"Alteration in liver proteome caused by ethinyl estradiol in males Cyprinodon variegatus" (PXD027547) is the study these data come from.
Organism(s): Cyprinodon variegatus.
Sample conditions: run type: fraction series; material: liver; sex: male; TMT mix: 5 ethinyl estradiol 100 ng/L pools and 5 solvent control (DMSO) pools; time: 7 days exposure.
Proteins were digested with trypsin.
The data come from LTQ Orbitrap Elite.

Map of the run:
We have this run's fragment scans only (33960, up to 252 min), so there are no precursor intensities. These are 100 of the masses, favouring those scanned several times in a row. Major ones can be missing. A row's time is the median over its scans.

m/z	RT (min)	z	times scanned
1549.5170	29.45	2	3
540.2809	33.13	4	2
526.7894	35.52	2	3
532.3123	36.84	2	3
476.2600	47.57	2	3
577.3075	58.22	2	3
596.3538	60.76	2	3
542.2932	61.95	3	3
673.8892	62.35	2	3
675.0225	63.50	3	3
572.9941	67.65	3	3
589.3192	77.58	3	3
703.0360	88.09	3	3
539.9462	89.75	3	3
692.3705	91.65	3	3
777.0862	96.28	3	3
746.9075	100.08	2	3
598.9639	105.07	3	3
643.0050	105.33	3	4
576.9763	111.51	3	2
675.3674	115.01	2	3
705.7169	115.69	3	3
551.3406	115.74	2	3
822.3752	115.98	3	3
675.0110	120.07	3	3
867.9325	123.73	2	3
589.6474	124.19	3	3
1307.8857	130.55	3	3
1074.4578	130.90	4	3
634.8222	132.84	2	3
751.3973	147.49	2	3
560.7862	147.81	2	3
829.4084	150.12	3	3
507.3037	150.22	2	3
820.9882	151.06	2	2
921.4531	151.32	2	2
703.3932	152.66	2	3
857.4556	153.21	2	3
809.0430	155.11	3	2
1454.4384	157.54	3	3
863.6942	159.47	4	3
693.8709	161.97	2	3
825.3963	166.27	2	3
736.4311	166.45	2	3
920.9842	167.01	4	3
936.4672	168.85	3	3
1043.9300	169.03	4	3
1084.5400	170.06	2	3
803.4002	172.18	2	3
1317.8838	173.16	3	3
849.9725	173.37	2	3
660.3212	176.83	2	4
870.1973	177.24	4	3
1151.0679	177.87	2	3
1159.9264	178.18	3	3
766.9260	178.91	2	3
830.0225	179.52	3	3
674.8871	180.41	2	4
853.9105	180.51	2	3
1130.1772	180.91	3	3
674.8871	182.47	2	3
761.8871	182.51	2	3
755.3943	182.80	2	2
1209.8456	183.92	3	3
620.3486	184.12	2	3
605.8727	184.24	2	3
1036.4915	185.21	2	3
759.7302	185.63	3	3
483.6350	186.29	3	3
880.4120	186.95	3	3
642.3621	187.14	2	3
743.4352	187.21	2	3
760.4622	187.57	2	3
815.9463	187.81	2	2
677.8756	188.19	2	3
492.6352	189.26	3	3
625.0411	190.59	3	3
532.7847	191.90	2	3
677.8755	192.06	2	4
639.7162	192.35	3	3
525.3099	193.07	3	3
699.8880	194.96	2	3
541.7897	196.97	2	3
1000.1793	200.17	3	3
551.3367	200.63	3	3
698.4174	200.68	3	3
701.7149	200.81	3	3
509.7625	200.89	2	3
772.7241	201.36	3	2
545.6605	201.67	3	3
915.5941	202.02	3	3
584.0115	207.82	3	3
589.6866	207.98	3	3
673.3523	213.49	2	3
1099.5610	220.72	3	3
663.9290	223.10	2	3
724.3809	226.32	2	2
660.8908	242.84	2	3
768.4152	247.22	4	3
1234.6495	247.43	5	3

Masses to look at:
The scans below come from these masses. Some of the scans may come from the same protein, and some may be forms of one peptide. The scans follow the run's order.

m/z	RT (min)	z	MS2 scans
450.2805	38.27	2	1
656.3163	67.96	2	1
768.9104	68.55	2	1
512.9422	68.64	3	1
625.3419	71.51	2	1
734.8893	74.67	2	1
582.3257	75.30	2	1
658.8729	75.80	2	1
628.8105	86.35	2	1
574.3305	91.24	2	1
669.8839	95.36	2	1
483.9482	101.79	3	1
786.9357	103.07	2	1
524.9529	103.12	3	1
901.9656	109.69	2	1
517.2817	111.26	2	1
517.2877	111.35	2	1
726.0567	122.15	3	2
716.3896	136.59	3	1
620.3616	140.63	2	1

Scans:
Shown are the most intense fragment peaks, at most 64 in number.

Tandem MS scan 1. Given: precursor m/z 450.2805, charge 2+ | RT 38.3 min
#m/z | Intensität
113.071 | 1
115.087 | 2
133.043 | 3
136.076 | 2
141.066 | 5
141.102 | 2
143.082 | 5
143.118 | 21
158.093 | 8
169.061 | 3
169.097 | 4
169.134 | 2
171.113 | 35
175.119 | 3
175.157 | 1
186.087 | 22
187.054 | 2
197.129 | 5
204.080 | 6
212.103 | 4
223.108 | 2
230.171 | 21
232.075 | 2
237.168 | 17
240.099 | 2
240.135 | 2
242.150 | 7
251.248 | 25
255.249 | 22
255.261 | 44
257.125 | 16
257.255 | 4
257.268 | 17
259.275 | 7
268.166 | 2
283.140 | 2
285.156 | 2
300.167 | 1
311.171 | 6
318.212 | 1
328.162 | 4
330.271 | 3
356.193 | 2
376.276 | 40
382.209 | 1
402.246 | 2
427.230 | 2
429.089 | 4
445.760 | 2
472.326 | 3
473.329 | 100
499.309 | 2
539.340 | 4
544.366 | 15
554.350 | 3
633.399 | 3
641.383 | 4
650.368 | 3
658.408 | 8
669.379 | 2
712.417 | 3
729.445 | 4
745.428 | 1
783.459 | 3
Candidates:
* VAANAPK(+229.16) (confidence 0.98)
Fragment annotation: 376.276 = y1+, 473.329 = y2+, 544.366 = y3+, 658.408 = y4+, 729.445 = y5+, 171.113 = b2+, 242.150 = b3+, 356.193 = b4+, 427.230 = b5+, 641.383 = y4-NH3+, 712.417 = y5-NH3+, 783.459 = y6-NH3+, 143.118 = a2+, 115.087 = int AA-CO, 141.102 = int AP-CO, 143.082 = int AA, 158.093 = int AN-CO, 169.097 = int AP, 186.087 = int AN, 257.125 = int AAN, 283.140 = int NAP, 328.162 = int AANA, 230.171 = cleaved tag

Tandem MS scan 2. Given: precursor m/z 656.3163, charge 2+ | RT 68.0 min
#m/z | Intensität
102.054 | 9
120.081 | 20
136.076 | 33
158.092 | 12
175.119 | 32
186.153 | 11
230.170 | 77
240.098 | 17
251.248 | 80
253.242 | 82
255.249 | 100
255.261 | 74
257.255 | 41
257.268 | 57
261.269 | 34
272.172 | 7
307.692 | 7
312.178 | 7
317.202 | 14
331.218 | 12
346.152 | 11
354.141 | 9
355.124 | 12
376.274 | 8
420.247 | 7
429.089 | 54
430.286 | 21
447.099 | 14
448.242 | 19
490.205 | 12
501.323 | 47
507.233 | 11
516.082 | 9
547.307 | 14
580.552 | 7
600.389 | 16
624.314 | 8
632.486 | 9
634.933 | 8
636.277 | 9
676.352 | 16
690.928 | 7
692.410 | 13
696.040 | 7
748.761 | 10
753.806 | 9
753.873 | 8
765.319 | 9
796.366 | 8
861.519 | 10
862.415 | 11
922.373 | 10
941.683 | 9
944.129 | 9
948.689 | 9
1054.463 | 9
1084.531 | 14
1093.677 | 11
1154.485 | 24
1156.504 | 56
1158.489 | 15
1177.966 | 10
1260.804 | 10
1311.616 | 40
Candidates:
* (+229.16)-SMVEEGSGMR (confidence 0.90)
Fragment annotation: 175.119 = y1+, 507.233 = y5+, 636.277 = y6+, 765.319 = y7+, 317.202 = b1+, 448.242 = b2+, 547.307 = b3+, 676.352 = b4+, 862.415 = b6+, 158.092 = y1-NH3+, 346.152 = y3-NH3+, 490.205 = y5-NH3+, 420.247 = a2+, 1311.616 = precursor+, 102.054 = imm. E, 230.170 = cleaved tag

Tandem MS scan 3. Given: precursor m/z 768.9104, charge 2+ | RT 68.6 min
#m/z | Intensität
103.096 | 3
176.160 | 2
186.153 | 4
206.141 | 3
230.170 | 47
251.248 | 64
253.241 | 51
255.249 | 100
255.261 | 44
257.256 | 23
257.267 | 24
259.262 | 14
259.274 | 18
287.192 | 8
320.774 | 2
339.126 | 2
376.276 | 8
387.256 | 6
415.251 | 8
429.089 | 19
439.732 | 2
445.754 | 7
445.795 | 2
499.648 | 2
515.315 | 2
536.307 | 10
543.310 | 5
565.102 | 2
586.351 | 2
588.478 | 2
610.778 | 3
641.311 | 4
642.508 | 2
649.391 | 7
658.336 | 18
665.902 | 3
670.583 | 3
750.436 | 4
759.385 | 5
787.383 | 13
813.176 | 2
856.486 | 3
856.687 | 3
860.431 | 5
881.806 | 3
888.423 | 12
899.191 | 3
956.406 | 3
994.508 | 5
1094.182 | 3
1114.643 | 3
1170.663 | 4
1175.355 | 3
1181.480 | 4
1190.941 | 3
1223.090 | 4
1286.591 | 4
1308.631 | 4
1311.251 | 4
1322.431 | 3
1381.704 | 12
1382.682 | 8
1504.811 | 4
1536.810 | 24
Candidates:
* (+229.16)-GQQDETLC(+57.02)K(+229.16) (confidence 0.99)
Fragment annotation: 376.276 = y1+, 536.307 = y2+, 649.391 = y3+, 750.436 = y4+, 994.508 = y6+, 287.192 = b1+, 415.251 = b2+, 543.310 = b3+, 658.336 = b4+, 787.383 = b5+, 888.423 = b6+, 641.311 = b4-NH3+, 387.256 = a2+, 515.315 = a3+, 759.385 = a5+, 860.431 = a6+, 1536.810 = precursor+, 230.170 = cleaved tag

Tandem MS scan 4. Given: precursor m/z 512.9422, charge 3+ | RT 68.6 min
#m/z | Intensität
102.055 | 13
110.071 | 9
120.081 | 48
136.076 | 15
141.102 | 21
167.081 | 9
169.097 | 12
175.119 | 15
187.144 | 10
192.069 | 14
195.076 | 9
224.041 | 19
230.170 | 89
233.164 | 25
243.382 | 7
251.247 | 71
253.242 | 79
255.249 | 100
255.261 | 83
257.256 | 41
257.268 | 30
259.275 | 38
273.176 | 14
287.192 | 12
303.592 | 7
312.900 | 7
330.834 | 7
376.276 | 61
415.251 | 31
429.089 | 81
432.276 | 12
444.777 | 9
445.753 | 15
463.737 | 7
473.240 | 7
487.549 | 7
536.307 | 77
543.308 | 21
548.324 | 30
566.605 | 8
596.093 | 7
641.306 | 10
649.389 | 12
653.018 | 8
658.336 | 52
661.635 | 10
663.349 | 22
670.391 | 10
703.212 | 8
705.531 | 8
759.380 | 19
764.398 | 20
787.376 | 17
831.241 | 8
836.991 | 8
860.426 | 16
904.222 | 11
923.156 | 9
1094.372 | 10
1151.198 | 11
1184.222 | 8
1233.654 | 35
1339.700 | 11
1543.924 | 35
The same neutral mass as scan 3, in a different charge state and at about the same time. Shared peaks include scan 3's b1+, b2+, b3+, b4+, b5+, y1+, y2+ and y3+.
Candidates:
* (+229.16)-GQQDETLC(+57.02)K(+229.16) (confidence 0.99)
Fragment annotation: 376.276 = y1+, 536.307 = y2+, 649.389 = y3+, 287.192 = b1+, 415.251 = b2+, 543.308 = b3+, 658.336 = b4+, 787.376 = b5+, 641.306 = b4-NH3+, 759.380 = a5+, 102.055 = imm. E, 230.170 = cleaved tag

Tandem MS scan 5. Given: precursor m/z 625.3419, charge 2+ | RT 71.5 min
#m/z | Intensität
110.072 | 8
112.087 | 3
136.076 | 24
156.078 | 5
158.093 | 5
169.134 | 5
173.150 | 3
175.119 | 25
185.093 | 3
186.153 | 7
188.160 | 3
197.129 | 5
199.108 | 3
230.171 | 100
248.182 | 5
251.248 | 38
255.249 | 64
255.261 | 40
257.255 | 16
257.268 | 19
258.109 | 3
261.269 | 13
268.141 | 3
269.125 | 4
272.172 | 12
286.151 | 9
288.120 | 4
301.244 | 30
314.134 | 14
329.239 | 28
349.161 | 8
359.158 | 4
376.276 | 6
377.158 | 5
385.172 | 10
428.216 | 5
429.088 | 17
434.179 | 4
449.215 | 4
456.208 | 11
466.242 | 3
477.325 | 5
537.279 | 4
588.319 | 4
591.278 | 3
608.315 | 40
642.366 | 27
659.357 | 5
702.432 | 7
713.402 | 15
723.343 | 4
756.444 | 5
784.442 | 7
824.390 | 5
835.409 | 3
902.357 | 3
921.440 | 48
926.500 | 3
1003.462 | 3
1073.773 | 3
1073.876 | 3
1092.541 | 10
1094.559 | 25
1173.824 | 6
Candidates:
* (+229.16)-VPTDAAYQR (confidence 0.99)
Fragment annotation: 175.119 = y1+, 466.242 = y3+, 537.279 = y4+, 608.315 = y5+, 723.343 = y6+, 824.390 = y7+, 921.440 = y8+, 329.239 = b1+, 642.366 = b4+, 713.402 = b5+, 784.442 = b6+, 158.093 = y1-NH3+, 286.151 = y2-NH3+, 449.215 = y3-NH3+, 301.244 = a1+, 756.444 = a6+, 258.109 = int DAA, 288.120 = int TDA, 314.134 = int PTD, 359.158 = int TDAA, 385.172 = int PTDA, 456.208 = int PTDAA, 112.087 = imm. R-NH3, 136.076 = imm. Y, 230.171 = cleaved tag

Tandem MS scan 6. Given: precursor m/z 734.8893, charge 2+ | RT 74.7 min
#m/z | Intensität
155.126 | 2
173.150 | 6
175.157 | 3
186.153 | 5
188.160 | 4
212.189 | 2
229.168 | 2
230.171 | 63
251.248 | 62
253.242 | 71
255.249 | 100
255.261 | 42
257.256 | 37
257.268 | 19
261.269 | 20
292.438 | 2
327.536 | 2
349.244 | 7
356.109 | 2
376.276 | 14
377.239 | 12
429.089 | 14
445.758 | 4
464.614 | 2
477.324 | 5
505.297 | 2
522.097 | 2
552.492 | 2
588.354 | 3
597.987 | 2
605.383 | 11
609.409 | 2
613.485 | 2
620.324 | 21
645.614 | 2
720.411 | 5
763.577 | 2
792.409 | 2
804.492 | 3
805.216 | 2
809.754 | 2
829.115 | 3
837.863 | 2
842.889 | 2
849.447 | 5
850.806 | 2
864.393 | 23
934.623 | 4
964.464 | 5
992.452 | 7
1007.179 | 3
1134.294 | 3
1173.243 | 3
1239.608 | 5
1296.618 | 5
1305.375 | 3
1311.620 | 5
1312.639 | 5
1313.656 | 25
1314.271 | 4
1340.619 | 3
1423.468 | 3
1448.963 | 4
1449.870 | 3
Candidates:
* (+229.16)-FQDEDQTK(+229.16) (confidence 0.99)
Fragment annotation: 376.276 = y1+, 477.324 = y2+, 605.383 = y3+, 720.411 = y4+, 849.447 = y5+, 377.239 = b1+, 505.297 = b2+, 620.324 = b3+, 864.393 = b5+, 992.452 = b6+, 588.354 = y3-NH3+, 349.244 = a1+, 964.464 = a6+, 230.171 = cleaved tag

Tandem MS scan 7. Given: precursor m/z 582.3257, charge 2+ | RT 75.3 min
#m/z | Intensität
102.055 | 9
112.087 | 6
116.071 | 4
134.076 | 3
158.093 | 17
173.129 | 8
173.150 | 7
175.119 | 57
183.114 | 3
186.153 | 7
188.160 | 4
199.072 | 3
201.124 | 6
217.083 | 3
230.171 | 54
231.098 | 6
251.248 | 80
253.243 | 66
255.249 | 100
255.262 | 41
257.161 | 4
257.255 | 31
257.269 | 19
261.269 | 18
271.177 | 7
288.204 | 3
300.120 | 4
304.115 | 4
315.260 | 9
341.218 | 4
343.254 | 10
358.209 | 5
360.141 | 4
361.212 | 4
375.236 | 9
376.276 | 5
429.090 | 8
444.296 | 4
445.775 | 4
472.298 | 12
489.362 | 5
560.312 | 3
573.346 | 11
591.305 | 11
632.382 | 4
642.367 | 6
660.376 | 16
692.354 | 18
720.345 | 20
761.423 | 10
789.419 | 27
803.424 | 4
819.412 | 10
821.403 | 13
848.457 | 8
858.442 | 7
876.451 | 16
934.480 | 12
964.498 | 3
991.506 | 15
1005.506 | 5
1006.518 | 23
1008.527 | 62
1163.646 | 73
Candidates:
* (+229.16)-LETSESLR (confidence 0.99)
Fragment annotation: 175.119 = y1+, 288.204 = y2+, 375.236 = y3+, 591.305 = y5+, 692.354 = y6+, 821.403 = y7+, 343.254 = b1+, 472.298 = b2+, 573.346 = b3+, 660.376 = b4+, 789.419 = b5+, 876.451 = b6+, 158.093 = y1-NH3+, 271.177 = y2-NH3+, 358.209 = y3-NH3+, 642.367 = b4-H2O+, 858.442 = b6-H2O+, 315.260 = a1+, 444.296 = a2+, 632.382 = a4+, 761.423 = a5+, 848.457 = a6+, 1163.646 = precursor+, 304.115 = int SES, 102.055 = imm. E, 112.087 = imm. R-NH3, 230.171 = cleaved tag

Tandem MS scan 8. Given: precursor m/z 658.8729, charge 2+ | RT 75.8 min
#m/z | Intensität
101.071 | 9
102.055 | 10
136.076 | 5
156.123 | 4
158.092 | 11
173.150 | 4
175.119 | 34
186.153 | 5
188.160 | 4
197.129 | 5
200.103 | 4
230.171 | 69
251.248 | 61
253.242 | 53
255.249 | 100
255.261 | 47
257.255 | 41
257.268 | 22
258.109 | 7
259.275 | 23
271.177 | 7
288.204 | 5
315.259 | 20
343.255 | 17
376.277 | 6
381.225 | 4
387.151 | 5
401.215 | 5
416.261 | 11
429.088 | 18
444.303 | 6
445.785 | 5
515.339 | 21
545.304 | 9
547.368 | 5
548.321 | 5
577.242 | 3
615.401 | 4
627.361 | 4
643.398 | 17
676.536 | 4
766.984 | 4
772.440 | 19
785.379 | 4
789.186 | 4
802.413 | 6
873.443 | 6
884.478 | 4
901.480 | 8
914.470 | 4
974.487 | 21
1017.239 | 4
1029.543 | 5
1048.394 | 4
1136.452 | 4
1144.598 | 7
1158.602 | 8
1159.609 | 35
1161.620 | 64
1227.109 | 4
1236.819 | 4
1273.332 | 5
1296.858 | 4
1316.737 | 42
Candidates:
* (+229.16)-LTAQEEQIR (confidence 0.99)
Fragment annotation: 175.119 = y1+, 288.204 = y2+, 416.261 = y3+, 545.304 = y4+, 802.413 = y6+, 873.443 = y7+, 974.487 = y8+, 343.255 = b1+, 444.303 = b2+, 515.339 = b3+, 643.398 = b4+, 772.440 = b5+, 901.480 = b6+, 1029.543 = b7+, 158.092 = y1-NH3+, 271.177 = y2-NH3+, 785.379 = y6-NH3+, 315.259 = a1+, 615.401 = a4+, 1316.737 = precursor+, 387.151 = int QEE, 101.071 = imm. Q, 102.055 = imm. E, 230.171 = cleaved tag

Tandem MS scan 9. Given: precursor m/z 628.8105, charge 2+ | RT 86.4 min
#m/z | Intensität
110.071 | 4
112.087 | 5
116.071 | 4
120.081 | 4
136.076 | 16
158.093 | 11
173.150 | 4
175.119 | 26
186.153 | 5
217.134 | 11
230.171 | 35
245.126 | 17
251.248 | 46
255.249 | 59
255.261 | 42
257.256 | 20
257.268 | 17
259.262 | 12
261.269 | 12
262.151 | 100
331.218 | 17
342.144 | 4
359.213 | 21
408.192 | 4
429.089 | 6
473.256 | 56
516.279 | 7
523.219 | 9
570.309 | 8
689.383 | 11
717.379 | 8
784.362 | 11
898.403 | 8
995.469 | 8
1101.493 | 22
Candidates:
* (+229.16)-ENPFYDSR (confidence 0.85)
Fragment annotation: 175.119 = y1+, 262.151 = y2+, 784.362 = y6+, 898.403 = y7+, 359.213 = b1+, 473.256 = b2+, 570.309 = b3+, 717.379 = b4+, 995.469 = b6+, 158.093 = y1-NH3+, 245.126 = y2-NH3+, 523.219 = y4-NH3+, 331.218 = a1+, 689.383 = a4+, 408.192 = int PFY, 112.087 = imm. R-NH3, 120.081 = imm. F, 136.076 = imm. Y, 230.171 = cleaved tag

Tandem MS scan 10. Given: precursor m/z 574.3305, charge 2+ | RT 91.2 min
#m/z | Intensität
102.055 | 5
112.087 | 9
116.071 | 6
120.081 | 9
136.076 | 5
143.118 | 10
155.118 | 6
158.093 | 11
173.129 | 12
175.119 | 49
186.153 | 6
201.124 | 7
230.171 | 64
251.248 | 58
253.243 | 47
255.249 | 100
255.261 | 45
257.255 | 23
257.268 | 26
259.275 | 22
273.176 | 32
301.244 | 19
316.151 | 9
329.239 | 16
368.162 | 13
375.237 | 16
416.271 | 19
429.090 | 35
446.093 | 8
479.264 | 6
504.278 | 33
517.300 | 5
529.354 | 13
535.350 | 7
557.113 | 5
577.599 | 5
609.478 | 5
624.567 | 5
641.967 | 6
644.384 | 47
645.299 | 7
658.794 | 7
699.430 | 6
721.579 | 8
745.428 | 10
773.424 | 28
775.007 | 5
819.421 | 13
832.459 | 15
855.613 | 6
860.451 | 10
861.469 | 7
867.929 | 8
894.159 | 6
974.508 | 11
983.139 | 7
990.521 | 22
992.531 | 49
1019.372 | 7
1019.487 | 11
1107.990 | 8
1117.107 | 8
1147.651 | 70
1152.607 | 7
Candidates:
* (+229.16)-VSLDESIR (confidence 0.99)
Fragment annotation: 175.119 = y1+, 375.237 = y3+, 504.278 = y4+, 819.421 = y7+, 329.239 = b1+, 416.271 = b2+, 529.354 = b3+, 644.384 = b4+, 773.424 = b5+, 860.451 = b6+, 158.093 = y1-NH3+, 301.244 = a1+, 745.428 = a5+, 832.459 = a6+, 1147.651 = precursor+, 316.151 = int SLD, 102.055 = imm. E, 112.087 = imm. R-NH3, 230.171 = cleaved tag

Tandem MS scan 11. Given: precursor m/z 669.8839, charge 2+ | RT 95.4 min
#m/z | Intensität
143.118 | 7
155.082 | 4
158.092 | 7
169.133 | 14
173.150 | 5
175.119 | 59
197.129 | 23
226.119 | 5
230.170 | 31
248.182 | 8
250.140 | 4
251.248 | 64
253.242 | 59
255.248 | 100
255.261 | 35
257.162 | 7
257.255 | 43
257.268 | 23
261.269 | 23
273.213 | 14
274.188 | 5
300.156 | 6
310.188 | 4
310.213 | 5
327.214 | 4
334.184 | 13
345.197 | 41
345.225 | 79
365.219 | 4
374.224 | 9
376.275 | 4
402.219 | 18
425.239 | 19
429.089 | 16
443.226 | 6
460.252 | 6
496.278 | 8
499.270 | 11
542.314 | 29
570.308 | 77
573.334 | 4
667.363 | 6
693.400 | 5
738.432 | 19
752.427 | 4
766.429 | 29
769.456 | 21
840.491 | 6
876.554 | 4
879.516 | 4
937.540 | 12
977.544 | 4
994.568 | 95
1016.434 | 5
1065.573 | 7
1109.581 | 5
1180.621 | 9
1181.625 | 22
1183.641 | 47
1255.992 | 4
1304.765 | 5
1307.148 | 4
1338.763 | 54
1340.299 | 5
Candidates:
* (+229.16)-DGPAPVIDAVR (confidence 0.99)
Fragment annotation: 175.119 = y1+, 274.188 = y2+, 345.225 = y3+, 460.252 = y4+, 573.334 = y5+, 769.456 = y7+, 840.491 = y8+, 937.540 = y9+, 994.568 = y10+, 345.197 = b1+, 402.219 = b2+, 499.270 = b3+, 570.308 = b4+, 667.363 = b5+, 766.429 = b6+, 879.516 = b7+, 1065.573 = b9+, 158.092 = y1-NH3+, 257.162 = y2-NH3+, 327.214 = y3-H2O+, 443.226 = y4-NH3+, 752.427 = y7-NH3+, 977.544 = y10-NH3+, 374.224 = a2+, 542.314 = a4+, 738.432 = a6+, 1338.763 = precursor+, 155.082 = int GP, 169.133 = int PV-CO, 197.129 = int PV, 226.119 = int GPA, 300.156 = int IDA, 310.213 = int PVI, 365.219 = int PAPV, 425.239 = int PVID, 496.278 = int PVIDA, 230.170 = cleaved tag

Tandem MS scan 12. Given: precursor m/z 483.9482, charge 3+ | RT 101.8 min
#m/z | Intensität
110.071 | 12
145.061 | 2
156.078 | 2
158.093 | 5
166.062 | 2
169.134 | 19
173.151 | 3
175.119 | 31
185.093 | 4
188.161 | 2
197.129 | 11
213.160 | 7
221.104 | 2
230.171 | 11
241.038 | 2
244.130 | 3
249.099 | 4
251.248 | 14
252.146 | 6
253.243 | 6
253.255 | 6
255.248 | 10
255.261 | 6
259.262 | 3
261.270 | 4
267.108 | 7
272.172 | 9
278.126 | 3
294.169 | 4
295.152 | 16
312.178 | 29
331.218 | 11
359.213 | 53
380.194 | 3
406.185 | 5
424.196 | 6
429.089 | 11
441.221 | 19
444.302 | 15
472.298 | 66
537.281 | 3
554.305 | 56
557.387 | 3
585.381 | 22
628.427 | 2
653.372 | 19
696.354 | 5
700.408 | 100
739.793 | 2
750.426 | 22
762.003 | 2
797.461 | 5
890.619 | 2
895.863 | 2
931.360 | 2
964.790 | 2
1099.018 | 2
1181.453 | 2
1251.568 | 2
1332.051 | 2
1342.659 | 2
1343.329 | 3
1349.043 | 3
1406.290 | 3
Candidates:
* (+229.16)-ELLDPVIEHR (confidence 0.99)
Fragment annotation: 175.119 = y1+, 312.178 = y2+, 441.221 = y3+, 554.305 = y4+, 653.372 = y5+, 750.426 = y6+, 359.213 = b1+, 472.298 = b2+, 585.381 = b3+, 700.408 = b4+, 797.461 = b5+, 158.093 = y1-NH3+, 294.169 = y2-H2O+, 295.152 = y2-NH3+, 424.196 = y3-NH3+, 537.281 = y4-NH3+, 331.218 = a1+, 444.302 = a2+, 557.387 = a3+, 169.134 = int PV-CO, 197.129 = int PV, 213.160 = int VI, 249.099 = int EH-H2O, 267.108 = int EH, 380.194 = int IEH, 110.071 = imm. H, 230.171 = cleaved tag

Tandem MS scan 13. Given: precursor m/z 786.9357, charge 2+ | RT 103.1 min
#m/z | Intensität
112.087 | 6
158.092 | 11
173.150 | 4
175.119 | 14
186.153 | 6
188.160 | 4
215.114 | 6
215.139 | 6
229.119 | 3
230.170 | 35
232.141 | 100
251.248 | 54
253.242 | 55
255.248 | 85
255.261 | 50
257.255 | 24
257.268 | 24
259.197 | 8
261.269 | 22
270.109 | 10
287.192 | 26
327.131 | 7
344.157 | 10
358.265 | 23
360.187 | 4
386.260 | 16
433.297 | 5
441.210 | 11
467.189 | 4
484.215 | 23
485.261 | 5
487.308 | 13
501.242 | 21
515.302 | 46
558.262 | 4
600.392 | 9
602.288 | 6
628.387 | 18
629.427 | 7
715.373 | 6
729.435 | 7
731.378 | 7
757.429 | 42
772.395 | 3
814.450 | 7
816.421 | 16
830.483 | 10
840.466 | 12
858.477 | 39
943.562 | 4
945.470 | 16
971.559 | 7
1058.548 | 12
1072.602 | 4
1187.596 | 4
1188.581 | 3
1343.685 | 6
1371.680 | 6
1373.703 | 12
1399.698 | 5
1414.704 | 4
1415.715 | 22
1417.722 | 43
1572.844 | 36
Candidates:
* (+229.16)-GVEIETITPGDGR (confidence 0.90)
Fragment annotation: 175.119 = y1+, 232.141 = y2+, 501.242 = y5+, 602.288 = y6+, 715.373 = y7+, 816.421 = y8+, 945.470 = y9+, 1058.548 = y10+, 1187.596 = y11+, 287.192 = b1+, 386.260 = b2+, 515.302 = b3+, 628.387 = b4+, 757.429 = b5+, 858.477 = b6+, 971.559 = b7+, 1072.602 = b8+, 158.092 = y1-NH3+, 215.114 = y2-NH3+, 484.215 = y5-NH3+, 840.466 = b6-H2O+, 259.197 = a1+, 358.265 = a2+, 487.308 = a3+, 600.392 = a4+, 729.435 = a5+, 830.483 = a6+, 943.562 = a7+, 1572.844 = precursor+, 215.139 = int TI, 229.119 = int VE, 270.109 = int PGD, 327.131 = int PGDG, 112.087 = imm. R-NH3, 230.170 = cleaved tag

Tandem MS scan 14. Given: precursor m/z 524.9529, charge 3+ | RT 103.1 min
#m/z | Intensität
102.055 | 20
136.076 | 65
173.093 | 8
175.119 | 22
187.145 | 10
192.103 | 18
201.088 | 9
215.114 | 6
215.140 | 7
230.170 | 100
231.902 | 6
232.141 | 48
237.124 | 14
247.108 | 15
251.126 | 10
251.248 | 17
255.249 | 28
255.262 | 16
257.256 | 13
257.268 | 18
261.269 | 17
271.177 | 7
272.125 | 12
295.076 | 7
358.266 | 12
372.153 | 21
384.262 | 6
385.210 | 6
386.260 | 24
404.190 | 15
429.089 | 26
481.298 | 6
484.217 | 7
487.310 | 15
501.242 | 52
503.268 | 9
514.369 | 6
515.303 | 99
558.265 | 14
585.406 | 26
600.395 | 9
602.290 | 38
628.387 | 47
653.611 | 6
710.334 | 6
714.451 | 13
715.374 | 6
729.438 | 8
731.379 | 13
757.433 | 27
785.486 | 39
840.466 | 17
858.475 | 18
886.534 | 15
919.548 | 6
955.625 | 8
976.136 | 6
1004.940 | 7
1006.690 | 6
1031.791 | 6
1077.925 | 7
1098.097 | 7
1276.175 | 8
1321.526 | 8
The same neutral mass as scan 13, at another charge and at about the same time. Shared peaks include that scan's b4+, b5+, b6+, y1+, y2+, y5+, y6+ and y7+.
Candidates:
* (+229.16)-GVEIETITPGDGR (confidence 0.99)
Fragment annotation: 175.119 = y1+, 232.141 = y2+, 404.190 = y4+, 501.242 = y5+, 251.126 = y5++, 602.290 = y6+, 715.374 = y7+, 386.260 = b2+, 515.303 = b3+, 628.387 = b4+, 757.433 = b5+, 858.475 = b6+, 215.114 = y2-NH3+, 484.217 = y5-NH3+, 840.466 = b6-H2O+, 358.266 = a2+, 487.310 = a3+, 600.395 = a4+, 729.438 = a5+, 102.055 = imm. E, 230.170 = cleaved tag

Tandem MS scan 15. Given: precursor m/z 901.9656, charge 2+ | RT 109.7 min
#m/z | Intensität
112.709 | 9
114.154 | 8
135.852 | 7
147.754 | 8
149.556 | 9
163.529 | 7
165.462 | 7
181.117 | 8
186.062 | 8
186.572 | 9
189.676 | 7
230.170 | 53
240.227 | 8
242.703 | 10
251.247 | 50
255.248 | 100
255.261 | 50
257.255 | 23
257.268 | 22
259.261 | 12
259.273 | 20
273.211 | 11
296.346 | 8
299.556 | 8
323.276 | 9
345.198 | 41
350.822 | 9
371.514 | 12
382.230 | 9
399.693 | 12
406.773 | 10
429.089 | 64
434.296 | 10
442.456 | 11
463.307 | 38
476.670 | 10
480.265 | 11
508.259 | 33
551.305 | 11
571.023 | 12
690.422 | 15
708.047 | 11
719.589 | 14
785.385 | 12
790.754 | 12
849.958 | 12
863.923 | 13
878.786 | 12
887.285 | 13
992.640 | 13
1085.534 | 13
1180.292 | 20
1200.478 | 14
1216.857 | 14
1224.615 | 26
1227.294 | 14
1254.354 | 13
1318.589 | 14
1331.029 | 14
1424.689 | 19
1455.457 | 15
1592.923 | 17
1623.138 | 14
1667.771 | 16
Candidates:
* (+229.16)-DYAPADSLYDSK(+229.16) (confidence 0.35)
Fragment annotation: 463.307 = y2+, 1224.615 = y9+, 345.198 = b1+, 508.259 = b2+, 480.265 = a2+, 551.305 = a3+, 230.170 = cleaved tag

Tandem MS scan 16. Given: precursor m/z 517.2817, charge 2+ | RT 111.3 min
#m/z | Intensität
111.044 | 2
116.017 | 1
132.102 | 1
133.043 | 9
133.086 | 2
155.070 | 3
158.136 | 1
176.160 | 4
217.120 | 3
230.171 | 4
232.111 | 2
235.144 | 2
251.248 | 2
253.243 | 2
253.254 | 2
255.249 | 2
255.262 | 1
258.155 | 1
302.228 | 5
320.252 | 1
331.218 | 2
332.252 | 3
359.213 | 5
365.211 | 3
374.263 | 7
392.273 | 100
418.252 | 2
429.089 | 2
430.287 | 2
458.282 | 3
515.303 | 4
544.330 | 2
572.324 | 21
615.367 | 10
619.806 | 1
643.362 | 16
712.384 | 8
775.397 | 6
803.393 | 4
Candidates:
* (+229.16)-EVGGAC(+57.02)VL (confidence 0.99)
Fragment annotation: 132.102 = y1+, 359.213 = b1+, 458.282 = b2+, 515.303 = b3+, 572.324 = b4+, 643.362 = b5+, 803.393 = b6+, 331.218 = a1+, 430.287 = a2+, 544.330 = a4+, 615.367 = a5+, 775.397 = a6+, 133.043 = imm. C(cam), 230.171 = cleaved tag

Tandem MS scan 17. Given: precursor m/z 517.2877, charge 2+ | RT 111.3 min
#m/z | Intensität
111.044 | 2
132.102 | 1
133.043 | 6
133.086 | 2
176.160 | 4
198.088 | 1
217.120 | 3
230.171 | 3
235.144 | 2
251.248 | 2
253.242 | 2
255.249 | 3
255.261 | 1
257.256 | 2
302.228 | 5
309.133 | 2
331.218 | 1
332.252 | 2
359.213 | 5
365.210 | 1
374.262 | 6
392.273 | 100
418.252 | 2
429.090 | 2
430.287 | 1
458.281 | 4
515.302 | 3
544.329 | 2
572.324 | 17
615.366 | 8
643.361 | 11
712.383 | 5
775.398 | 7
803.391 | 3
Same precursor as scan 16 and at about the same time. Shared peaks include that scan's b1+, b2+, b3+, b4+, b5+, b6+ and y1+.
Candidates:
* (+229.16)-EVGGAC(+57.02)VL (confidence 0.90)
Fragment annotation: 132.102 = y1+, 359.213 = b1+, 458.281 = b2+, 515.302 = b3+, 572.324 = b4+, 643.361 = b5+, 803.391 = b6+, 331.218 = a1+, 430.287 = a2+, 544.329 = a4+, 615.366 = a5+, 775.398 = a6+, 133.043 = imm. C(cam), 230.171 = cleaved tag

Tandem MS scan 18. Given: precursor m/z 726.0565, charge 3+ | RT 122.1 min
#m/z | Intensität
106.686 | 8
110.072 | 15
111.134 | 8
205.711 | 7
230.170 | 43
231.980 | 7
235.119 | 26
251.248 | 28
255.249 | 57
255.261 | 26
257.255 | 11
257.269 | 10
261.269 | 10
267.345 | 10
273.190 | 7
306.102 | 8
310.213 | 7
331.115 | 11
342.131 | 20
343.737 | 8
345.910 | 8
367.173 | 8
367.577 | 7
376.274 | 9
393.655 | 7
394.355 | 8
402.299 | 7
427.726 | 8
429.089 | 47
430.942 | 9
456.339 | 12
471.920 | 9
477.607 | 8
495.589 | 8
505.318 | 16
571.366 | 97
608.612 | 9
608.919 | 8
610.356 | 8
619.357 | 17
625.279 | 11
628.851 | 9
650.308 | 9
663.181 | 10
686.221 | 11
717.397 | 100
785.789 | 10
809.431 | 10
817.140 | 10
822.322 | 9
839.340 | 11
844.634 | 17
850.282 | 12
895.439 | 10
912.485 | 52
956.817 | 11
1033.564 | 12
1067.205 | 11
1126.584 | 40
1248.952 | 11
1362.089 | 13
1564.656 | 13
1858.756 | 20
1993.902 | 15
Candidates:
* (+229.16)-LLDPEDVDVPHPDEK(+229.16) (confidence 0.99)
Fragment annotation: 376.274 = y1+, 505.318 = y2+, 717.397 = y4+, 456.339 = b2+, 571.366 = b3+, 912.485 = b6+, 1126.584 = b8+, 342.131 = int DPE, 110.072 = imm. H, 230.170 = cleaved tag

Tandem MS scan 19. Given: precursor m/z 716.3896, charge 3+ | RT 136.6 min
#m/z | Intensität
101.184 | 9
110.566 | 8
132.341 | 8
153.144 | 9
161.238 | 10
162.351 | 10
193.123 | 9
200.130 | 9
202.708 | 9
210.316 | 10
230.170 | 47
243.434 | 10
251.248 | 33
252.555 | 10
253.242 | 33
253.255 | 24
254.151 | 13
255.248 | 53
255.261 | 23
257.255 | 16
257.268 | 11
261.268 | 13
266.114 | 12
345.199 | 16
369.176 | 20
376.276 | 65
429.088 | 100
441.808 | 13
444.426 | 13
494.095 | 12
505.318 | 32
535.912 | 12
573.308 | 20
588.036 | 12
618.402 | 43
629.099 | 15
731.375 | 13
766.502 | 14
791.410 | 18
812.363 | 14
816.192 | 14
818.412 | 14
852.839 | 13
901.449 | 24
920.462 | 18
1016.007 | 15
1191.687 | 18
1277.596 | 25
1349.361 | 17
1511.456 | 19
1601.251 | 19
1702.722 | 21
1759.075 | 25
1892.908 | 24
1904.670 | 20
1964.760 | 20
Candidates:
* (+229.16)-DIDTGSTPGVDELIEK(+229.16) (confidence 0.90)
Fragment annotation: 376.276 = y1+, 505.318 = y2+, 618.402 = y3+, 345.199 = b1+, 573.308 = b3+, 731.375 = b5+, 818.412 = b6+, 901.449 = b7-H2O+, 254.151 = int PGV, 369.176 = int PGVD, 230.170 = cleaved tag

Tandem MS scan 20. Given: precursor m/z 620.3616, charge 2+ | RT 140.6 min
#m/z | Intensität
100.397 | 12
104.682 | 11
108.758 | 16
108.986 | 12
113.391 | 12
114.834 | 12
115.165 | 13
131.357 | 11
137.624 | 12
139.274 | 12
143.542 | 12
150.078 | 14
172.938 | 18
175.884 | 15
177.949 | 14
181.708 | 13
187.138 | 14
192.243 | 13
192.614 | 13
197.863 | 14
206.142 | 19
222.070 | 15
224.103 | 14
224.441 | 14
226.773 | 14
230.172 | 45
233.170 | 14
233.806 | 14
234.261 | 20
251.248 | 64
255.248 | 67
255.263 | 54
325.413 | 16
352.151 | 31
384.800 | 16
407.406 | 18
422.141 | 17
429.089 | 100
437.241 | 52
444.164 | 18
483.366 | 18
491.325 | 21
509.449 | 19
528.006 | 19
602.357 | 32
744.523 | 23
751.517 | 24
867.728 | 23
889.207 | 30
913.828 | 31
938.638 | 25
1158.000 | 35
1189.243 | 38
Candidates: unknown

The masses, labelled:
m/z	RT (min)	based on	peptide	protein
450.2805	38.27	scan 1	VAANAPK(+229.16)	Clathrin heavy chain (A0A3Q2D728)
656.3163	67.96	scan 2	(+229.16)-SMVEEGSGMR	Plectin b (A0A3Q2CZF4)
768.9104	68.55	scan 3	(+229.16)-GQQDETLC(+57.02)K(+229.16)	Plectin b (A0A3Q2CZF4)
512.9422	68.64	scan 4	(+229.16)-GQQDETLC(+57.02)K(+229.16)	Plectin b (A0A3Q2CZF4)
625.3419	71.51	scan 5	(+229.16)-VPTDAAYQR	Plectin b (A0A3Q2CZF4)
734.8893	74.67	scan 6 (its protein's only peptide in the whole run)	(+229.16)-FQDEDQTK(+229.16)	DnaJ homolog subfamily C member 11 (A0A3Q2CDM9) (rests on one peptide)
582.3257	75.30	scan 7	(+229.16)-LETSESLR	Clathrin heavy chain (A0A3Q2D728)
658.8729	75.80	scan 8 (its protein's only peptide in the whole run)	(+229.16)-LTAQEEQIR	threonine--tRNA ligase (A0A3Q2DYR6) (rests on one peptide)
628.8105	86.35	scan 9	(+229.16)-ENPFYDSR	Clathrin heavy chain (A0A3Q2D728)
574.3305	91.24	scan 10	(+229.16)-VSLDESIR	Plectin b (A0A3Q2CZF4)
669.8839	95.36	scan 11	(+229.16)-DGPAPVIDAVR	Large ribosomal subunit protein uL15 (A0A3Q2D335)
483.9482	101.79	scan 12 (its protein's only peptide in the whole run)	(+229.16)-ELLDPVIEHR	CKB (rests on one peptide)
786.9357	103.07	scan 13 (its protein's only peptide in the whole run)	(+229.16)-GVEIETITPGDGR	peptidylprolyl isomerase (A0A3Q2EDC6) (rests on one peptide)
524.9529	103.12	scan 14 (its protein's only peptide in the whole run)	(+229.16)-GVEIETITPGDGR	peptidylprolyl isomerase (A0A3Q2EDC6) (rests on one peptide)
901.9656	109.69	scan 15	(+229.16)-DYAPADSLYDSK(+229.16) (only a guess)	Plectin b (A0A3Q2CZF4), if the peptide is right
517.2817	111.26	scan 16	(+229.16)-EVGGAC(+57.02)VL	Large ribosomal subunit protein uL15 (A0A3Q2D335)
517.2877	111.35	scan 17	(+229.16)-EVGGAC(+57.02)VL	Large ribosomal subunit protein uL15 (A0A3Q2D335)
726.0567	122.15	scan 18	(+229.16)-LLDPEDVDVPHPDEK(+229.16)	Plectin b (A0A3Q2CZF4)
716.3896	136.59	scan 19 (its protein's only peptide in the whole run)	(+229.16)-DIDTGSTPGVDELIEK(+229.16)	Cingulin-like 1 (A0A3Q2CHJ4) (rests on one peptide)
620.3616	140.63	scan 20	unknown	-

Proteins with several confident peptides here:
- Scans 1, 7 and 9: 3 peptides of Clathrin heavy chain (A0A3Q2D728). These scans cover residues 384-390, 897-904 and 1614-1621 of its 1679 residues.
- Scans 2, 3, 4, 5, 10 and 18: 5 peptides of Plectin b (A0A3Q2CZF4). These scans cover residues 1517-1531, 2255-2263, 4756-4764, 5677-5684 and 5724-5733 of its 5802 residues. Scan 15 may belong here too.
- Scans 11, 16 and 17: 2 peptides of Large ribosomal subunit protein uL15 (A0A3Q2D335). These scans cover residues 95-105 and 139-146 of its 148 residues.